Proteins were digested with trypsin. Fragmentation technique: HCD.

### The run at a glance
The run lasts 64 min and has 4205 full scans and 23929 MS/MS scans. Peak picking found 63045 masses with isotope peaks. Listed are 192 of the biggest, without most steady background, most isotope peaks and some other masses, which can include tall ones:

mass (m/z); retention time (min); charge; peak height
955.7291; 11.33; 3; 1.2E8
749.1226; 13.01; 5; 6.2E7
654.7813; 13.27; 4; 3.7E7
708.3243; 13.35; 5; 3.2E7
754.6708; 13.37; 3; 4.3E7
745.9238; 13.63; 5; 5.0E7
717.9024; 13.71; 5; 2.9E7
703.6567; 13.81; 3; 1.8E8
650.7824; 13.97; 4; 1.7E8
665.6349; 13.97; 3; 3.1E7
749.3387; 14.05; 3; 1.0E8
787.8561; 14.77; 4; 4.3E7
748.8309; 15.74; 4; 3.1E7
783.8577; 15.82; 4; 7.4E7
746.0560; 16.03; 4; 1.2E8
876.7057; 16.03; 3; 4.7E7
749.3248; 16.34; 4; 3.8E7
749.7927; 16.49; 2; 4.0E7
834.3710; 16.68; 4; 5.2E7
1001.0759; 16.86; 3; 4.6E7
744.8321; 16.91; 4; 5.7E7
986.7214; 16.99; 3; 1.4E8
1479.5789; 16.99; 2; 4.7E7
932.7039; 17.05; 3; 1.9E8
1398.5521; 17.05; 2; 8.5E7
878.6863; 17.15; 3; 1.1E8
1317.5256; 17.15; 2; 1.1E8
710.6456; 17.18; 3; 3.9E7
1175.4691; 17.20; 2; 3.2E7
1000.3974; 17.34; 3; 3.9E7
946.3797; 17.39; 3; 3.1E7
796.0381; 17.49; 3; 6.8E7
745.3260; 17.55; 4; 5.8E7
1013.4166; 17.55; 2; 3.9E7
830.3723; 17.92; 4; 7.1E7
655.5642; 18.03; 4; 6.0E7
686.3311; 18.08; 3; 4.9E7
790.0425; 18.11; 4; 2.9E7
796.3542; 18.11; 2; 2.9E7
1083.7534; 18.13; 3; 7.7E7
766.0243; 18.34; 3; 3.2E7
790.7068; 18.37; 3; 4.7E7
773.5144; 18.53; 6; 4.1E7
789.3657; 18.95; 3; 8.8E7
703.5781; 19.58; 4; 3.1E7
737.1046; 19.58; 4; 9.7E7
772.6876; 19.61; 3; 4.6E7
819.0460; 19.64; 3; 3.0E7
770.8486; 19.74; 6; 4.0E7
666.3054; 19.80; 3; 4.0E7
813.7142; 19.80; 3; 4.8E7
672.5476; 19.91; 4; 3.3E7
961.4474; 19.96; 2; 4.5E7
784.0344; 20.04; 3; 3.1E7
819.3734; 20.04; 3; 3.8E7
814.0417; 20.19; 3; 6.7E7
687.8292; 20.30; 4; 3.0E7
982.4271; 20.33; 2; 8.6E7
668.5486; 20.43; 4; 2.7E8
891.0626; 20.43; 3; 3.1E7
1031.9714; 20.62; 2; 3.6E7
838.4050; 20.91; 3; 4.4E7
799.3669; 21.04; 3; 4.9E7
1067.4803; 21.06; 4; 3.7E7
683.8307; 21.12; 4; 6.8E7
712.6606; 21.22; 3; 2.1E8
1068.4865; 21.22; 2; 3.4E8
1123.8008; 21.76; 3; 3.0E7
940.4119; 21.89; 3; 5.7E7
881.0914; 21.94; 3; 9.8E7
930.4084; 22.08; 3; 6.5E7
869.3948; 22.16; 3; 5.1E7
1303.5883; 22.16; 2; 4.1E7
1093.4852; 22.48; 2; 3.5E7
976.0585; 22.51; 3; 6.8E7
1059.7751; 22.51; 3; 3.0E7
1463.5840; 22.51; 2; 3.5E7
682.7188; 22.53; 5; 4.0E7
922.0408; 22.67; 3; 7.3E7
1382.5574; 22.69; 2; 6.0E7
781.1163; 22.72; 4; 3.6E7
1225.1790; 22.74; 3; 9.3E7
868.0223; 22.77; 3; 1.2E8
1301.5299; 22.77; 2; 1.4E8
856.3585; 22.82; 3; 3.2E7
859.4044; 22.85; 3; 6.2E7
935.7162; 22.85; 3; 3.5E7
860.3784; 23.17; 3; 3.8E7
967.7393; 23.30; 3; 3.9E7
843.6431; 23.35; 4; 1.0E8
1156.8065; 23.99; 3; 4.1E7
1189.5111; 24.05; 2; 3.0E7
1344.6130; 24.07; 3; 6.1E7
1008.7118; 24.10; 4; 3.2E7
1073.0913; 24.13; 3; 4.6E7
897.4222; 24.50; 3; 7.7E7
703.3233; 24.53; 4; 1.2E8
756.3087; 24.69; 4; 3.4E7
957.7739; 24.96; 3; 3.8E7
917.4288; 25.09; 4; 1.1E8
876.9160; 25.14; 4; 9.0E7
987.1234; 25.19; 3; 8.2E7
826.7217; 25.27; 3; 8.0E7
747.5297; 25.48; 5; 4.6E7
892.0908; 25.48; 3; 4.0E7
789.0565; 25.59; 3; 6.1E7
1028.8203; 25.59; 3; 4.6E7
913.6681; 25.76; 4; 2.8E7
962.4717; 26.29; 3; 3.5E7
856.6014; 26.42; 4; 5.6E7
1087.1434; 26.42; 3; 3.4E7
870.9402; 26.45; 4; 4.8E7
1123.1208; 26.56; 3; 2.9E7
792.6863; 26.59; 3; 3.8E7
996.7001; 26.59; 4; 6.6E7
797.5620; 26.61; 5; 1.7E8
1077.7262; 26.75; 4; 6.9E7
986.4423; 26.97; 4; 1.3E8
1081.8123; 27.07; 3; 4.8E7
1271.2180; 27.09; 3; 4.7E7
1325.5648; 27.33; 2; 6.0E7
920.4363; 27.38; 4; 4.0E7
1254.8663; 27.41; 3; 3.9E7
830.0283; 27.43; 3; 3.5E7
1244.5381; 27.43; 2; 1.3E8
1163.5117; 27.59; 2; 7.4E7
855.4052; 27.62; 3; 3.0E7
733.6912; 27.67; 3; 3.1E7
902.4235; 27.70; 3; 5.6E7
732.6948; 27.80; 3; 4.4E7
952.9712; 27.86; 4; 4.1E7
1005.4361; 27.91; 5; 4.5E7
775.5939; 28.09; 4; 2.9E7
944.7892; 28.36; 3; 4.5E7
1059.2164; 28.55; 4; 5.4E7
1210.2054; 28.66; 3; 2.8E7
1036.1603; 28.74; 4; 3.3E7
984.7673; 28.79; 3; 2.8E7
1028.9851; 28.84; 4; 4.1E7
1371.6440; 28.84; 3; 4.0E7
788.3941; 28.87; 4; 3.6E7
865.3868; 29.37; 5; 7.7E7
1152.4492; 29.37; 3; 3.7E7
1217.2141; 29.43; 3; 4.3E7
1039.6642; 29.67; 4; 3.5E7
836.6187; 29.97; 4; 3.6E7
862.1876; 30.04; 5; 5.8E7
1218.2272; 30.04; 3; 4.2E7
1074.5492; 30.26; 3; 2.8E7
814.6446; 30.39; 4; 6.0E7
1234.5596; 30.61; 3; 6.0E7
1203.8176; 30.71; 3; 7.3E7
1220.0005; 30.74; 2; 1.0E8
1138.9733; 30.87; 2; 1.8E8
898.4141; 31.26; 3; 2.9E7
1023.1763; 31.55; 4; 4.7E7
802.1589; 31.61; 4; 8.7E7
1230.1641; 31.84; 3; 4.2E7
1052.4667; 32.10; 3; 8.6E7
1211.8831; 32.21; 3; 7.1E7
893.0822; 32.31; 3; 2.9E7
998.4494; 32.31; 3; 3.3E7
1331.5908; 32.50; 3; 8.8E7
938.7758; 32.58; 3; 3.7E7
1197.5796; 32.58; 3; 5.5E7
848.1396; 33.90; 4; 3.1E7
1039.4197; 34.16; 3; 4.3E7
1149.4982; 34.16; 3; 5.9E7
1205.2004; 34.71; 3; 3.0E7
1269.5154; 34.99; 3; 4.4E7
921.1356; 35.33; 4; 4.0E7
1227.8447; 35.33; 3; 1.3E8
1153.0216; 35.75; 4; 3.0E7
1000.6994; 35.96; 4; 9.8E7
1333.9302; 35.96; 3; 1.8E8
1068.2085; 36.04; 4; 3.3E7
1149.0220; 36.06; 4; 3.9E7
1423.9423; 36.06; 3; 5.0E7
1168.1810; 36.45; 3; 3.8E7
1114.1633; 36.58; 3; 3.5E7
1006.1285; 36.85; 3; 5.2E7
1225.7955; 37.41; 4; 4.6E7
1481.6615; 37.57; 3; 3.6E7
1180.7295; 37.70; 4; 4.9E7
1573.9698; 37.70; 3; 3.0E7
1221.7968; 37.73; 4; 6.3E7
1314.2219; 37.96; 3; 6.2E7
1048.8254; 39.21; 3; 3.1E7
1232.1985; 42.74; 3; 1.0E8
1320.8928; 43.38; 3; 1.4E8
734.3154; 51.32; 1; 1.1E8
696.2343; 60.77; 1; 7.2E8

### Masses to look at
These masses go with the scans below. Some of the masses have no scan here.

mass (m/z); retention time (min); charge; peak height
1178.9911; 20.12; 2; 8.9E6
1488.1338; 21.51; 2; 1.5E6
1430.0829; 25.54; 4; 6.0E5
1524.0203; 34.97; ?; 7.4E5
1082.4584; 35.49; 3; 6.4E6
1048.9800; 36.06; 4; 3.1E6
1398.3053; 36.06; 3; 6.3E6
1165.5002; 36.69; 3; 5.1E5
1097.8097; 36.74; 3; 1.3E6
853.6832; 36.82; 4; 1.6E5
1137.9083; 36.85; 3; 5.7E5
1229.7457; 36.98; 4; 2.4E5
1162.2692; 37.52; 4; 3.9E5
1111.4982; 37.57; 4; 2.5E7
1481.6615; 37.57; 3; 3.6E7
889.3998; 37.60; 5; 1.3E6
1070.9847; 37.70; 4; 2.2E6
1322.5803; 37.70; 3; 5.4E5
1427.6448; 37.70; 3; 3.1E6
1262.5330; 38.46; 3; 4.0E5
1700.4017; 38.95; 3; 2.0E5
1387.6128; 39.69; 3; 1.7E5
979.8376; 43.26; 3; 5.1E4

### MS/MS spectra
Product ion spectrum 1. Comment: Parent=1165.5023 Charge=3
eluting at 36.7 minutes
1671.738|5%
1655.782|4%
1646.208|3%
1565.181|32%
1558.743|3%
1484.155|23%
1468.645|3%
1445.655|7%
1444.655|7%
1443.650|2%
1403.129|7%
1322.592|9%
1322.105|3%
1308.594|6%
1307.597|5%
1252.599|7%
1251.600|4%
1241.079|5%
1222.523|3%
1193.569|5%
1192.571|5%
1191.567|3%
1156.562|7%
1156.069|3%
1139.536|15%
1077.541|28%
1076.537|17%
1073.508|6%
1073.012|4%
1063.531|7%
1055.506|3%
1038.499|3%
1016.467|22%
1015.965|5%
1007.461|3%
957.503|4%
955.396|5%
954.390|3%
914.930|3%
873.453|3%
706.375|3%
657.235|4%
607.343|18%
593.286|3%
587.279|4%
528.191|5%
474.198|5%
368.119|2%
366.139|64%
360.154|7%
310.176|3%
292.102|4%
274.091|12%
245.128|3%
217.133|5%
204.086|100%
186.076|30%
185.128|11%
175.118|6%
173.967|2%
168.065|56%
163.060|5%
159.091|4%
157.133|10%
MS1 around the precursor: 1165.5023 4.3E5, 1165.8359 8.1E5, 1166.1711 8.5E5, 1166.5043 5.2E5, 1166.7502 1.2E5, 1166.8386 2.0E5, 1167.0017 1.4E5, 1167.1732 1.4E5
Interpretation: unidentified

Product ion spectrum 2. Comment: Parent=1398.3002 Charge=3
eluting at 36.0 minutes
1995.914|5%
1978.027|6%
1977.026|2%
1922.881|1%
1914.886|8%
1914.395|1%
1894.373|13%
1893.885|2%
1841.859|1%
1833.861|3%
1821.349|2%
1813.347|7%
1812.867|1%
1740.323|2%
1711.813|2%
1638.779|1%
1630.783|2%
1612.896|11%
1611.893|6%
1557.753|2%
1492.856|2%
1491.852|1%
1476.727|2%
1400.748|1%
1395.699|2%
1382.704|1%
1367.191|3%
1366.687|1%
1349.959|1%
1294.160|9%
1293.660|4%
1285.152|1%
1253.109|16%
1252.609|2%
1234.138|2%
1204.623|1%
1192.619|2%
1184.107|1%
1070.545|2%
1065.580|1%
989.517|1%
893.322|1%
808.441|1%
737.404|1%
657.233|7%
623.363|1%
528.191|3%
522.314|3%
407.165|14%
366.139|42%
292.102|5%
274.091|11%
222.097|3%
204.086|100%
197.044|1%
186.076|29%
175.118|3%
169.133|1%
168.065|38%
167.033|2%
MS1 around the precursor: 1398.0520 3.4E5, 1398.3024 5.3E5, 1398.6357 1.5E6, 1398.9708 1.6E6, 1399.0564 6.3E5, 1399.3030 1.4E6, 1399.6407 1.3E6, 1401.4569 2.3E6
Interpretation: LGLSFNSISAVDNGSLANTPHLR plus an N-glycan near 1810 Da; its composition is open (highly likely, 90%)
Fragment annotation: 175.118 -> y1, 522.314 -> y4, 623.363 -> y5, 737.404 -> y6, 808.441 -> y7, 1065.580 -> y10, 1204.623 -> b12, 168.065 -> HexNAc-2H2O, 186.076 -> HexNAc-H2O, 204.086 -> HexNAc, 366.139 -> HexHexNAc, 528.191 -> Hex2HexNAc, 1293.660 -> Y1++, 1366.687 -> Y1+Fuc++, 1294.160 -> Y1++ iso1, 1367.191 -> Y1+Fuc++ iso1

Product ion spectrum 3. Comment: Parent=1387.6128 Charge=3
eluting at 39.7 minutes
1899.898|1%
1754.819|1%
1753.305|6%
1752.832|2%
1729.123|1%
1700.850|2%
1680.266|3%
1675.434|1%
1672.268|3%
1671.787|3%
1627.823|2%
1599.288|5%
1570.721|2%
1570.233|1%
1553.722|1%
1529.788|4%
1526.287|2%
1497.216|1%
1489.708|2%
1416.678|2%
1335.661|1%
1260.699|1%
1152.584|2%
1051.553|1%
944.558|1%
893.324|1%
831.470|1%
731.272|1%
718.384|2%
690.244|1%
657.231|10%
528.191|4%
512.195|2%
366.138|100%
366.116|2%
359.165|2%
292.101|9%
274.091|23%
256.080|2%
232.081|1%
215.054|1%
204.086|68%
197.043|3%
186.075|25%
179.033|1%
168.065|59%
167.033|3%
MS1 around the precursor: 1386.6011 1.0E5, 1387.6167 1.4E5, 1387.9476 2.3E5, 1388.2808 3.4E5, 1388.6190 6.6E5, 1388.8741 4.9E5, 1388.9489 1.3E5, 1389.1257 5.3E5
Interpretation: no reliable match

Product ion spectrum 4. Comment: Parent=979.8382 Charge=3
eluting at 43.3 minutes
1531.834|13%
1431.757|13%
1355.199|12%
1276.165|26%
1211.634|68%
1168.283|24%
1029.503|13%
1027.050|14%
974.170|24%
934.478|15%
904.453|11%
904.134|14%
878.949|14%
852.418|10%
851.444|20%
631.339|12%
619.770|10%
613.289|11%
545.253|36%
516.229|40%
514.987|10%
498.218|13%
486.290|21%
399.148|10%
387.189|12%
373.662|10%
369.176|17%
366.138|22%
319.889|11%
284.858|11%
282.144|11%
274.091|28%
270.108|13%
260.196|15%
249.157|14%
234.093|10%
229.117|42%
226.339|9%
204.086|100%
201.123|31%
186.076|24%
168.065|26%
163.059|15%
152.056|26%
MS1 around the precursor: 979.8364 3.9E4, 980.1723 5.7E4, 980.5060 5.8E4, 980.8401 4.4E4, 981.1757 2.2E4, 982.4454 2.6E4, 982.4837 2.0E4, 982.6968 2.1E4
Interpretation: VEGTEPTTAFNLFVGNLNFNKSAPELK (highly likely, 90%)
Fragment annotation: 260.196 -> y2, 486.290 -> y4, 1431.757 -> y13, 1211.634 -> y22++, 1276.165 -> y23++, 1355.199 -> y25++, 229.117 -> b2, 387.189 -> b4, 516.229 -> b5, 613.289 -> b6, 369.176 -> b4-H2O, 498.218 -> b5-H2O, 201.123 -> a2, 974.170 -> p-NH3+++

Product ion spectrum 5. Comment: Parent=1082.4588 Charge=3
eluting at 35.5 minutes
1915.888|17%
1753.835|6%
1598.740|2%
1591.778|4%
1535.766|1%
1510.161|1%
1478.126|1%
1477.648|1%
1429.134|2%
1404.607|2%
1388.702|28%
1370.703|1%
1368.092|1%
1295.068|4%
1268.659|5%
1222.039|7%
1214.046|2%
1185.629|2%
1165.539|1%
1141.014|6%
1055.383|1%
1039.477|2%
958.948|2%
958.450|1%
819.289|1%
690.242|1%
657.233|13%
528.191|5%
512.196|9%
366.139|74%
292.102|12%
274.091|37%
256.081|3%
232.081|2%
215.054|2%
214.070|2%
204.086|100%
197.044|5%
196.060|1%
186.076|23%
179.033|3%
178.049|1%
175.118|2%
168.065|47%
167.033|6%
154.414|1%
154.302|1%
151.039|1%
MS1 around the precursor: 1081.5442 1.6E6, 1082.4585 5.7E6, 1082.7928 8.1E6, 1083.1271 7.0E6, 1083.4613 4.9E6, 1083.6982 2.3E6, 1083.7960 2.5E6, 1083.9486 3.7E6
Interpretation: unidentified

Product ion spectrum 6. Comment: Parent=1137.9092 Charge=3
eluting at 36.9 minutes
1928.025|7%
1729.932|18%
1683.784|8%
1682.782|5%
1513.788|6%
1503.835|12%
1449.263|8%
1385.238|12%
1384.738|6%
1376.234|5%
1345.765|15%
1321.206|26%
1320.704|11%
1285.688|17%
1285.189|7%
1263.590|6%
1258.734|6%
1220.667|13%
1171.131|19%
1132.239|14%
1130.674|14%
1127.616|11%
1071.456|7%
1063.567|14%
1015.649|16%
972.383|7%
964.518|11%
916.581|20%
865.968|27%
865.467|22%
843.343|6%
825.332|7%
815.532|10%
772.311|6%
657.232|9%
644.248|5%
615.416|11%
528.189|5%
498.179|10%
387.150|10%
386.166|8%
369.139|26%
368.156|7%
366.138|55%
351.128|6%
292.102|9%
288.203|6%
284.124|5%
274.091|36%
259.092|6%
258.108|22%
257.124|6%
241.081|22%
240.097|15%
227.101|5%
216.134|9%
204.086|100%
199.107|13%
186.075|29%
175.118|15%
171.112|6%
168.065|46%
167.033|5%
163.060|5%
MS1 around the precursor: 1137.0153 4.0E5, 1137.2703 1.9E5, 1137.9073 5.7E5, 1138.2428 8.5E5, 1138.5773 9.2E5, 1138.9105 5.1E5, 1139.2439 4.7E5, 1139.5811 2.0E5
Interpretation: EEQEQQAEVSKPTPTPEGTSQDVTTVTLLLR (almost certain, 99%)
Fragment annotation: 175.118 -> y1, 288.203 -> y2, 615.416 -> y5, 815.532 -> y7, 916.581 -> y8, 1015.649 -> y9, 1130.674 -> y10, 1258.734 -> y11, 1345.765 -> y12, 1503.835 -> y14, 1729.932 -> y16, 865.467 -> y16++, 1928.025 -> y18, 964.518 -> y18++, 1063.567 -> y20++, 1127.616 -> y21++, 1171.131 -> y22++, 1220.667 -> y23++, 1285.189 -> y24++, 1320.704 -> y25++, 1384.738 -> y26++, 259.092 -> b2, 387.150 -> b3, 644.248 -> b5, 772.311 -> b6, 843.343 -> b7, 972.383 -> b8, 1071.456 -> b9, 1682.782 -> b15, 241.081 -> b2-H2O, 369.139 -> b3-H2O, 498.179 -> b4-H2O, 825.332 -> b7-H2O, 1132.239 -> p-NH3+++, 171.112 -> internal PT-CO, 199.107 -> internal PT, 216.134 -> internal SK, 227.101 -> internal PE, 240.097 -> internal EQ-H2O, 257.124 -> internal QQ, 258.108 -> internal EQ, 284.124 -> internal PEG, 368.156 -> internal QEQ-H2O, 386.166 -> internal QEQ, 865.968 -> y16++ iso1, 1285.688 -> y24++ iso1, 1321.206 -> y25++ iso1, 1385.238 -> y26++ iso1, 1683.784 -> b15 iso1

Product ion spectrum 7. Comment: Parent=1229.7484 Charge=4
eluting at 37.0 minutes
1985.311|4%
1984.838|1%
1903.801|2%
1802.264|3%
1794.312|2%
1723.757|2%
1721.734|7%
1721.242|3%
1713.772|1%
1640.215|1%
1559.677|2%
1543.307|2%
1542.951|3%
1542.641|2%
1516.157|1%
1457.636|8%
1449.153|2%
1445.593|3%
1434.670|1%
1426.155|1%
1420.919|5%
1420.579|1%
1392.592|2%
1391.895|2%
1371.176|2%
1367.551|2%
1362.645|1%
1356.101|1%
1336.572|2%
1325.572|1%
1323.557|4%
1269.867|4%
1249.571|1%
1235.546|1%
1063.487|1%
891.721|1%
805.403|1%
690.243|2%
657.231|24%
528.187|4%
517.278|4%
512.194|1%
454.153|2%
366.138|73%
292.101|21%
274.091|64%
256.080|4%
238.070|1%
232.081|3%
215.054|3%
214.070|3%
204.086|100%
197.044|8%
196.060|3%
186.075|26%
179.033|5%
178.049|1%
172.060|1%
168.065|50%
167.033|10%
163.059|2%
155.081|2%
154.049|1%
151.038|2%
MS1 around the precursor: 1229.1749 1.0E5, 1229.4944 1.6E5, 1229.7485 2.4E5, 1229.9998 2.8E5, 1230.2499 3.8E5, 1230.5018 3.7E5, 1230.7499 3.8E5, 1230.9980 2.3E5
Interpretation: ELPGVC[Carbamidomethyl]NETM[Oxidation]MALWEEC[Carbamidomethyl]KPC[Carbamidomethyl]LK with an N-glycan of about 2205 Da, composition not settled (highly likely, 90%)
Fragment annotation: 517.278 -> y4, 805.403 -> y6, 1063.487 -> y8, 1249.571 -> y9, 1362.645 -> y10, 1445.593 -> b13-NH3, 168.065 -> HexNAc-2H2O, 186.075 -> HexNAc-H2O, 204.086 -> HexNAc, 274.091 -> NeuAc-H2O, 292.101 -> NeuAc, 366.138 -> HexHexNAc, 528.187 -> Hex2HexNAc, 657.231 -> HexHexNAcNeuAc, 1356.101 -> Y0++, 1457.636 -> Y1++, 1640.215 -> Y3++, 1721.242 -> Y4++, 1802.264 -> Y5++, 155.081 -> internal PG, 1721.734 -> Y4++ iso1

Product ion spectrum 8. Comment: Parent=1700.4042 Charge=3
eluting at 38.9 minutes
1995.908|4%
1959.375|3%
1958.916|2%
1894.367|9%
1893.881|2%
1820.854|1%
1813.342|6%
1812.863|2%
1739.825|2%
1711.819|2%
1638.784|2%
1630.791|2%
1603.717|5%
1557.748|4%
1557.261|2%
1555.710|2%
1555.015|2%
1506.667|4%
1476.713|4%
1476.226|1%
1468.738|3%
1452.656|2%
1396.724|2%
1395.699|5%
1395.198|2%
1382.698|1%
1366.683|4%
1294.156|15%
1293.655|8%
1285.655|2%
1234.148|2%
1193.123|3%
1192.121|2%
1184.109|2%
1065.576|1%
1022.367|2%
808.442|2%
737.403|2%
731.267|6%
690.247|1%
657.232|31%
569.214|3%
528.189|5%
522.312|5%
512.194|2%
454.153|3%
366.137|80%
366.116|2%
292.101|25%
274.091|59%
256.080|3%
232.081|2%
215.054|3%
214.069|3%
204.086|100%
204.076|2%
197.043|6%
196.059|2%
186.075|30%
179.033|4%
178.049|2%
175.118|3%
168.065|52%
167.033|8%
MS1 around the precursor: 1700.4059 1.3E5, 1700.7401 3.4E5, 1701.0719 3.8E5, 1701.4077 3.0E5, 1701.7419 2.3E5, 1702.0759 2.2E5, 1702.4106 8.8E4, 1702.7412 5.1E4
Interpretation: LGLSFNSISAVDN[Glycan:HexNAc5Hex6Fuc1NeuAc2]GSLANTPHLR (highly likely, 90%)
Fragment annotation: 175.118 -> y1, 522.312 -> y4, 737.403 -> y6, 808.442 -> y7, 1065.576 -> y10, 168.065 -> HexNAc-2H2O, 186.075 -> HexNAc-H2O, 204.086 -> HexNAc, 274.091 -> NeuAc-H2O, 292.101 -> NeuAc, 366.137 -> HexHexNAc, 512.194 -> HexHexNAcFuc, 528.189 -> Hex2HexNAc, 657.232 -> HexHexNAcNeuAc, 1192.121 -> Y0++, 1293.655 -> Y1++, 1366.683 -> Y1+Fuc++, 1395.198 -> Y2++, 1476.226 -> Y3++, 1557.261 -> Y4++, 1294.156 -> Y1++ iso1

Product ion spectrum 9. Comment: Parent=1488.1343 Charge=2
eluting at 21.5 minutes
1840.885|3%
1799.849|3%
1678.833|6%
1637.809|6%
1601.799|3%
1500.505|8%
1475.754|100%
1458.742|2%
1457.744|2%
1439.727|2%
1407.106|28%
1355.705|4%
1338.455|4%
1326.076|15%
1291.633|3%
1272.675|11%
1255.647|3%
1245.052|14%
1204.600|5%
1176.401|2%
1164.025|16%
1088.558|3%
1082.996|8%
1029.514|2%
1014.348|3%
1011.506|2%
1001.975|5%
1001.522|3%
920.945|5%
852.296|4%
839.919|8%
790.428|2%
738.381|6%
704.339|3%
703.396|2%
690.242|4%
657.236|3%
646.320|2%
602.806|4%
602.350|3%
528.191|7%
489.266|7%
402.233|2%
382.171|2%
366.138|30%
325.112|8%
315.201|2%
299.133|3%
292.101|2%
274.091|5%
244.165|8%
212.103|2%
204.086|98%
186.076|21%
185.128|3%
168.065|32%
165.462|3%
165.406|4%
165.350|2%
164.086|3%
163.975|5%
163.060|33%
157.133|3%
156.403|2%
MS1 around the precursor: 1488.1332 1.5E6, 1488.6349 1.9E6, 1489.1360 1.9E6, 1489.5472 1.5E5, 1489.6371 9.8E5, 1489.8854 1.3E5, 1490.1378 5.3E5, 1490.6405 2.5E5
Interpretation: ALSPNSTISSAPK, glycosylated (about 1703 Da of glycan, composition uncertain) (highly likely, 90%)
Fragment annotation: 244.165 -> y2, 315.201 -> y3, 402.233 -> y4, 489.266 -> y5, 602.350 -> y6, 703.396 -> y7, 790.428 -> y8, 1001.522 -> y10, 1088.558 -> y11, 185.128 -> b2, 1029.514 -> b11, 1011.506 -> b11-H2O, 157.133 -> a2, 168.065 -> HexNAc-2H2O, 186.076 -> HexNAc-H2O, 204.086 -> HexNAc, 366.138 -> HexHexNAc, 528.191 -> Hex2HexNAc, 738.381 -> Y1++, 839.919 -> Y2++, 920.945 -> Y3++, 1001.975 -> Y4++, 1082.996 -> Y5++, 1272.675 -> Y0, 1475.754 -> Y1, 1678.833 -> Y2, 1840.885 -> Y3, 212.103 -> internal PN, 299.133 -> internal SPN

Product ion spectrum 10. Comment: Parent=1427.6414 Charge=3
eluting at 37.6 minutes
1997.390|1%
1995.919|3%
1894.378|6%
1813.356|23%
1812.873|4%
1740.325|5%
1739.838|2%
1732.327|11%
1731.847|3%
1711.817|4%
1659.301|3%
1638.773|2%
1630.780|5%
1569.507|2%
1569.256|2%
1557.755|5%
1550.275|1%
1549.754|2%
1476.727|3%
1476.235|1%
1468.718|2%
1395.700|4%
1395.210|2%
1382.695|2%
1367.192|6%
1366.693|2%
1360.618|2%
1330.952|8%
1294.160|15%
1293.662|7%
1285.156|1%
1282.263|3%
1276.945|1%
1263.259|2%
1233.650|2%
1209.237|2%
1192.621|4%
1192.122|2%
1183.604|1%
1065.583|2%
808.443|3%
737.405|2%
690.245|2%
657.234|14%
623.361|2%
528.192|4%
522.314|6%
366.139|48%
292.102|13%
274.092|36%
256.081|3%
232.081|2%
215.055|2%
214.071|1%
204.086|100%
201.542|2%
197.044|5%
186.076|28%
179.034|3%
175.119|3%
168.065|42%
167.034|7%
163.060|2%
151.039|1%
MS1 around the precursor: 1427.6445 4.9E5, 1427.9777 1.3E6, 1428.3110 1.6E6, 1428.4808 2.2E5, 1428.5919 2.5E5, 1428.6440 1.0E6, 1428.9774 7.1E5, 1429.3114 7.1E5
Interpretation: LGLSFNSISAVDN[Glycan:HexNAc4Hex4Fuc1NeuAc1]GSLANTPHLR (highly likely, 90%)
Fragment annotation: 175.119 -> y1, 522.314 -> y4, 623.361 -> y5, 737.405 -> y6, 808.443 -> y7, 1065.583 -> y10, 168.065 -> HexNAc-2H2O, 186.076 -> HexNAc-H2O, 204.086 -> HexNAc, 274.092 -> NeuAc-H2O, 292.102 -> NeuAc, 366.139 -> HexHexNAc, 528.192 -> Hex2HexNAc, 657.234 -> HexHexNAcNeuAc, 1192.122 -> Y0++, 1293.662 -> Y1++, 1366.693 -> Y1+Fuc++, 1395.210 -> Y2++, 1476.235 -> Y3++, 1192.621 -> Y0++ iso1, 1294.160 -> Y1++ iso1, 1367.192 -> Y1+Fuc++ iso1, 1395.700 -> Y2++ iso1, 1476.727 -> Y3++ iso1

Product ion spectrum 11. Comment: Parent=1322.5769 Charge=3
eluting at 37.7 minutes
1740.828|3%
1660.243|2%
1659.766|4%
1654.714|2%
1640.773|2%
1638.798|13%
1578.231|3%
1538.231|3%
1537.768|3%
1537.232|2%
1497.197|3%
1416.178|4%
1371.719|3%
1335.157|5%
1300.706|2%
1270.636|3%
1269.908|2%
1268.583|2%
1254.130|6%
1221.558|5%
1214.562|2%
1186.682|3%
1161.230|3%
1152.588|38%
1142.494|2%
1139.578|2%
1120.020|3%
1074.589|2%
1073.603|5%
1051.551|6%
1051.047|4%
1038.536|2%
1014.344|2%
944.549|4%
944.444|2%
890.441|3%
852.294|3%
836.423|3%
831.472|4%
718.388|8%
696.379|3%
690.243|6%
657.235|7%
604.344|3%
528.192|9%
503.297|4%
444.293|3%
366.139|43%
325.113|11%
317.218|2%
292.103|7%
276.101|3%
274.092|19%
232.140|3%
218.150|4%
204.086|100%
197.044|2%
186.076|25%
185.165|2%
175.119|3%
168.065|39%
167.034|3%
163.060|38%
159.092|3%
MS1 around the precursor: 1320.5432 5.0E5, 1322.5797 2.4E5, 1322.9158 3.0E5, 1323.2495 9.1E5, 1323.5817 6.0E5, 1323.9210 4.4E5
Interpretation: VLSNNSDANLELINTWVAK carrying about 1865 Da of N-glycan of unsettled composition (highly likely, 90%)
Fragment annotation: 218.150 -> y2, 317.218 -> y3, 503.297 -> y4, 604.344 -> y5, 718.388 -> y6, 831.472 -> y7, 944.549 -> y8, 1073.603 -> y9, 1186.682 -> y10, 1270.636 -> b12, 185.165 -> a2, 168.065 -> HexNAc-2H2O, 186.076 -> HexNAc-H2O, 204.086 -> HexNAc, 366.139 -> HexHexNAc, 528.192 -> Hex2HexNAc, 836.423 -> Y2+++, 890.441 -> Y3+++, 1051.047 -> Y0++, 1152.588 -> Y1++, 1254.130 -> Y2++, 1335.157 -> Y3++, 1416.178 -> Y4++, 1497.197 -> Y5++, 159.092 -> imm W, 1051.551 -> Y0++ iso1

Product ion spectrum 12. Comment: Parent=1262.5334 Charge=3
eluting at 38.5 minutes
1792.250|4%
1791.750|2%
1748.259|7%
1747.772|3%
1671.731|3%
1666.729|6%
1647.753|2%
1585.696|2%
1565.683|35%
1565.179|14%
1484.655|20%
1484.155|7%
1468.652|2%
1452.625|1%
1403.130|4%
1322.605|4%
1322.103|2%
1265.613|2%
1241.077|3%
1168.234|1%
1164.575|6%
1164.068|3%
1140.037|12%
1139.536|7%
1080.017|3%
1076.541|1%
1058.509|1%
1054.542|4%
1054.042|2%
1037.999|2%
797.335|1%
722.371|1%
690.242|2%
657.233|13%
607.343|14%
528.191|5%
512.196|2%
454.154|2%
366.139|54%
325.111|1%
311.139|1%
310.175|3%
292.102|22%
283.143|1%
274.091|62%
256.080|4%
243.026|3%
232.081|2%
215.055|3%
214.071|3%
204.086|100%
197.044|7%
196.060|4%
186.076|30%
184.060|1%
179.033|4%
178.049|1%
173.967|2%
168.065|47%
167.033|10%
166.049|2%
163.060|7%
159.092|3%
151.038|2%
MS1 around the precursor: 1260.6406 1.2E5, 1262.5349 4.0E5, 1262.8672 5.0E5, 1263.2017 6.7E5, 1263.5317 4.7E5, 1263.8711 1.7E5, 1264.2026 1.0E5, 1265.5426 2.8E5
Interpretation: YFWYHNDTLLDPSLYK, glycosylated (about 1711 Da of glycan, composition uncertain) (highly likely, 90%)
Fragment annotation: 310.175 -> y2, 607.343 -> y5, 722.371 -> y6, 311.139 -> b2, 797.335 -> b5, 1468.652 -> b11, 283.143 -> a2, 168.065 -> HexNAc-2H2O, 186.076 -> HexNAc-H2O, 204.086 -> HexNAc, 274.091 -> NeuAc-H2O, 292.102 -> NeuAc, 366.139 -> HexHexNAc, 528.191 -> Hex2HexNAc, 657.233 -> HexHexNAcNeuAc, 1037.999 -> Y0++, 1139.536 -> Y1++, 1241.077 -> Y2++, 1322.103 -> Y3++, 1403.130 -> Y4++, 1484.155 -> Y5++, 159.092 -> imm W, 1140.037 -> Y1++ iso1, 1322.605 -> Y3++ iso1, 1484.655 -> Y5++ iso1

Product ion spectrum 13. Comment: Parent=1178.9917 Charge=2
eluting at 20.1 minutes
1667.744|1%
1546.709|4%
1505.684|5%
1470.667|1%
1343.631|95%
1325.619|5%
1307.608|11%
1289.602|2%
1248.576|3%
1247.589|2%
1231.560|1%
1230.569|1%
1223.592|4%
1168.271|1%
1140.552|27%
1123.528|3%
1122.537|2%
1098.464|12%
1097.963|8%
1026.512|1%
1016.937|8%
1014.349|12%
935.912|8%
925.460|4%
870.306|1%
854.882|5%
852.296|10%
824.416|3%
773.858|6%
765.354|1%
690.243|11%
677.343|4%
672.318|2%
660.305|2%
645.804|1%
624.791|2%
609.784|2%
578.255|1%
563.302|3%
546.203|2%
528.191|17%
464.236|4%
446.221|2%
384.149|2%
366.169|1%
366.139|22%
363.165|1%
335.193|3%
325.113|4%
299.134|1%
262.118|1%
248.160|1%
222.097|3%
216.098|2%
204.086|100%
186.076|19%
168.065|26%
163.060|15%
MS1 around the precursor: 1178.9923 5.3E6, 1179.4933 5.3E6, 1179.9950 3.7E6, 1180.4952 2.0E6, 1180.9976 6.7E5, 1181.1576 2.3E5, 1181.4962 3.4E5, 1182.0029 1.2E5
Interpretation: N[Glycan:HexNAc2Hex5]TTFNVESTK (highly likely, 90%)
Fragment annotation: 248.160 -> y2, 335.193 -> y3, 464.236 -> y4, 563.302 -> y5, 677.343 -> y6, 824.416 -> y7, 925.460 -> y8, 1026.512 -> y9, 216.098 -> b2, 578.255 -> b5, 446.221 -> y4-H2O, 299.134 -> b3-H2O, 660.305 -> b6-NH3, 168.065 -> HexNAc-2H2O, 186.076 -> HexNAc-H2O, 204.086 -> HexNAc, 366.139 -> HexHexNAc, 528.191 -> Hex2HexNAc, 672.318 -> Y1++, 773.858 -> Y2++, 854.882 -> Y3++, 935.912 -> Y4++, 1016.937 -> Y5++, 1140.552 -> Y0, 1343.631 -> Y1, 1546.709 -> Y2, 262.118 -> internal FN, 363.165 -> internal TFN

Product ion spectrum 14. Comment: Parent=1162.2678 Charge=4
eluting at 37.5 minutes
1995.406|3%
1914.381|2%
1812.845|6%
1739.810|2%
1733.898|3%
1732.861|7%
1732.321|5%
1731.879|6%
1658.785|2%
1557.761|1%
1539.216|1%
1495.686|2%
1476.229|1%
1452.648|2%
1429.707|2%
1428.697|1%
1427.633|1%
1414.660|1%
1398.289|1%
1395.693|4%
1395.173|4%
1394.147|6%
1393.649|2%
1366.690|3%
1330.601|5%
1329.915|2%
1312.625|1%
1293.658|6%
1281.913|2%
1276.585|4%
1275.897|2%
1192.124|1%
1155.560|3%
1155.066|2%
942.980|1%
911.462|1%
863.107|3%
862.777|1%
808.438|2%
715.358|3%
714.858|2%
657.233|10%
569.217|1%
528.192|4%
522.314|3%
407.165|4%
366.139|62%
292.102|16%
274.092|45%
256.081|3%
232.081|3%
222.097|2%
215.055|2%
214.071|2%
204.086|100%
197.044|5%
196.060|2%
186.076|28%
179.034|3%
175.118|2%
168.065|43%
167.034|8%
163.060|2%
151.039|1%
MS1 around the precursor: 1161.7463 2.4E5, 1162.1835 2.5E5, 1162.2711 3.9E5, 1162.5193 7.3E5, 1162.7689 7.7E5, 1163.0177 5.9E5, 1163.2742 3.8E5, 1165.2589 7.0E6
Interpretation: unknown

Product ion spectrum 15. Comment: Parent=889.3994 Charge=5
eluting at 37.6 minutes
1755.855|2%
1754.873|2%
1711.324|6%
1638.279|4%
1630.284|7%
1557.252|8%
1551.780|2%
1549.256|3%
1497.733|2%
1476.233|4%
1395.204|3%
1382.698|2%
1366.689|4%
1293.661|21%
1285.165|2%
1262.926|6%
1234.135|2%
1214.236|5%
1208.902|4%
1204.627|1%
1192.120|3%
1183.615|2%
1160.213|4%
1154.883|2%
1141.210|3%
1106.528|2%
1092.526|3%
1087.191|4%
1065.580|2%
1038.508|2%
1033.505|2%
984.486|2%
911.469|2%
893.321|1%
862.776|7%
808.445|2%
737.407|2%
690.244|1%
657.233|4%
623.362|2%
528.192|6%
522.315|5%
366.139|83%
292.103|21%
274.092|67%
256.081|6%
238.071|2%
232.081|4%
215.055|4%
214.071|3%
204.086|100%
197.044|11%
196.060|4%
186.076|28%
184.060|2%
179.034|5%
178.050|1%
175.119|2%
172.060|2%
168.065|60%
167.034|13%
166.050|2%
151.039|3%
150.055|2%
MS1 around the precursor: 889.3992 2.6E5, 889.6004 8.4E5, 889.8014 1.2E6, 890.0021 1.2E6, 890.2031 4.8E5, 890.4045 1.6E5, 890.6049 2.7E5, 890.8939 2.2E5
Interpretation: LGLSFNSISAVDN[Glycan:HexNAc4Hex5Fuc1NeuAc1]GSLANTPHLR (highly likely, 90%)
Fragment annotation: 175.119 -> y1, 522.315 -> y4, 623.362 -> y5, 737.407 -> y6, 808.445 -> y7, 1065.580 -> y10, 1551.780 -> y15, 1204.627 -> b12, 168.065 -> HexNAc-2H2O, 186.076 -> HexNAc-H2O, 204.086 -> HexNAc, 274.092 -> NeuAc-H2O, 292.103 -> NeuAc, 366.139 -> HexHexNAc, 528.192 -> Hex2HexNAc, 657.233 -> HexHexNAcNeuAc, 862.776 -> Y1+++, 911.469 -> Y1+Fuc+++, 984.486 -> Y3+++, 1038.508 -> Y4+++, 1092.526 -> Y5+++, 1192.120 -> Y0++, 1293.661 -> Y1++, 1366.689 -> Y1+Fuc++, 1395.204 -> Y2++, 1476.233 -> Y3++, 1557.252 -> Y4++, 1638.279 -> Y5++

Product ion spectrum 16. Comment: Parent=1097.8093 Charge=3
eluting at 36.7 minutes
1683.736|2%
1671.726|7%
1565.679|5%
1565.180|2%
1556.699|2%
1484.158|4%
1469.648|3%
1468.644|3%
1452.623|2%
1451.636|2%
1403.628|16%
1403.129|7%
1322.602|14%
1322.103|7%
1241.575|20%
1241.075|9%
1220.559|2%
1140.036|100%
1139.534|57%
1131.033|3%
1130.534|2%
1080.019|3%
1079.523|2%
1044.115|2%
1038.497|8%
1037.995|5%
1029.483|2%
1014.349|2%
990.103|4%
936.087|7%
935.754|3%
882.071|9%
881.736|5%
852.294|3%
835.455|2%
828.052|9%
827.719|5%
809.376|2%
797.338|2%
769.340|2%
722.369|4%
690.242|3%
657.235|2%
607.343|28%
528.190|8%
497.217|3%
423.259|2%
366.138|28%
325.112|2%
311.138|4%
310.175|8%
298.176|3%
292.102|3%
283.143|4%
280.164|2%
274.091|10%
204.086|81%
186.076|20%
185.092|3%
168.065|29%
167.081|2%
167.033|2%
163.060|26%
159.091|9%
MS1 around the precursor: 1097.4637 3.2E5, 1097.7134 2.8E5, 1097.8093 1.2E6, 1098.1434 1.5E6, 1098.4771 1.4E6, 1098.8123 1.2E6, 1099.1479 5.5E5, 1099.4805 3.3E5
Interpretation: YFWYHNDTLLDPSLYK carrying about 1216 Da of N-glycan of unsettled composition (highly likely, 90%)
Fragment annotation: 310.175 -> y2, 423.259 -> y3, 607.343 -> y5, 722.369 -> y6, 835.455 -> y7, 311.138 -> b2, 497.217 -> b3, 797.338 -> b5, 1468.644 -> b11, 283.143 -> a2, 769.340 -> a5, 168.065 -> HexNAc-2H2O, 186.076 -> HexNAc-H2O, 204.086 -> HexNAc, 366.138 -> HexHexNAc, 528.190 -> Hex2HexNAc, 827.719 -> Y2+++, 881.736 -> Y3+++, 935.754 -> Y4+++, 1037.995 -> Y0++, 1139.534 -> Y1++, 1241.075 -> Y2++, 1322.103 -> Y3++, 1403.129 -> Y4++, 1484.158 -> Y5++, 167.081 -> internal PS-H2O, 185.092 -> internal PS, 280.164 -> internal PSL-H2O, 298.176 -> internal PSL, 159.091 -> imm W, 828.052 -> Y2+++ iso1, 882.071 -> Y3+++ iso1, 936.087 -> Y4+++ iso1, 1038.497 -> Y0++ iso1, 1140.036 -> Y1++ iso1, 1241.575 -> Y2++ iso1, 1322.602 -> Y3++ iso1, 1403.628 -> Y4++ iso1, 1469.648 -> b11 iso1

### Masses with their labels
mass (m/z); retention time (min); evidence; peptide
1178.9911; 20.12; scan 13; N[Glycan:HexNAc2Hex5]TTFNVESTK
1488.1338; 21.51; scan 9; ALSPNSTISSAPK plus an N-glycan near 1703 Da; its composition is open
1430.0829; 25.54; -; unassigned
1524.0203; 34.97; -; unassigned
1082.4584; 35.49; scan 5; unassigned
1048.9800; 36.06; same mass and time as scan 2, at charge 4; LGLSFNSISAVDNGSLANTPHLR with an N-glycan of about 1810 Da, composition not settled
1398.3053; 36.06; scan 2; LGLSFNSISAVDNGSLANTPHLR plus an N-glycan near 1810 Da; its composition is open
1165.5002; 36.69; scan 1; unassigned
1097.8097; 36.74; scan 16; YFWYHNDTLLDPSLYK with an N-glycan of about 1216 Da, composition not settled
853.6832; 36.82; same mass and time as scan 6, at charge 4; EEQEQQAEVSKPTPTPEGTSQDVTTVTLLLR
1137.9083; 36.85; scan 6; EEQEQQAEVSKPTPTPEGTSQDVTTVTLLLR
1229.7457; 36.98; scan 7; ELPGVC[Carbamidomethyl]NETM[Oxidation]MALWEEC[Carbamidomethyl]KPC[Carbamidomethyl]LK with an N-glycan of about 2205 Da, composition not settled
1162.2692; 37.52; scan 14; unassigned
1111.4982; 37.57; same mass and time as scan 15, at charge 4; LGLSFNSISAVDN[Glycan:HexNAc4Hex5Fuc1NeuAc1]GSLANTPHLR
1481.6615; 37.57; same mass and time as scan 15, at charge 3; LGLSFNSISAVDN[Glycan:HexNAc4Hex5Fuc1NeuAc1]GSLANTPHLR
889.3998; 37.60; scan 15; LGLSFNSISAVDN[Glycan:HexNAc4Hex5Fuc1NeuAc1]GSLANTPHLR
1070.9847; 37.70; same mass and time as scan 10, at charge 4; LGLSFNSISAVDN[Glycan:HexNAc4Hex4Fuc1NeuAc1]GSLANTPHLR
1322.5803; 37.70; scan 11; VLSNNSDANLELINTWVAK, glycosylated (about 1865 Da of glycan, composition uncertain)
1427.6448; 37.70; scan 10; LGLSFNSISAVDN[Glycan:HexNAc4Hex4Fuc1NeuAc1]GSLANTPHLR
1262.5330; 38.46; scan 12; YFWYHNDTLLDPSLYK, glycosylated (about 1711 Da of glycan, composition uncertain)
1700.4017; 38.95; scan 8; LGLSFNSISAVDN[Glycan:HexNAc5Hex6Fuc1NeuAc2]GSLANTPHLR
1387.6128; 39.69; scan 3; unassigned
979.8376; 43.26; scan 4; VEGTEPTTAFNLFVGNLNFNKSAPELK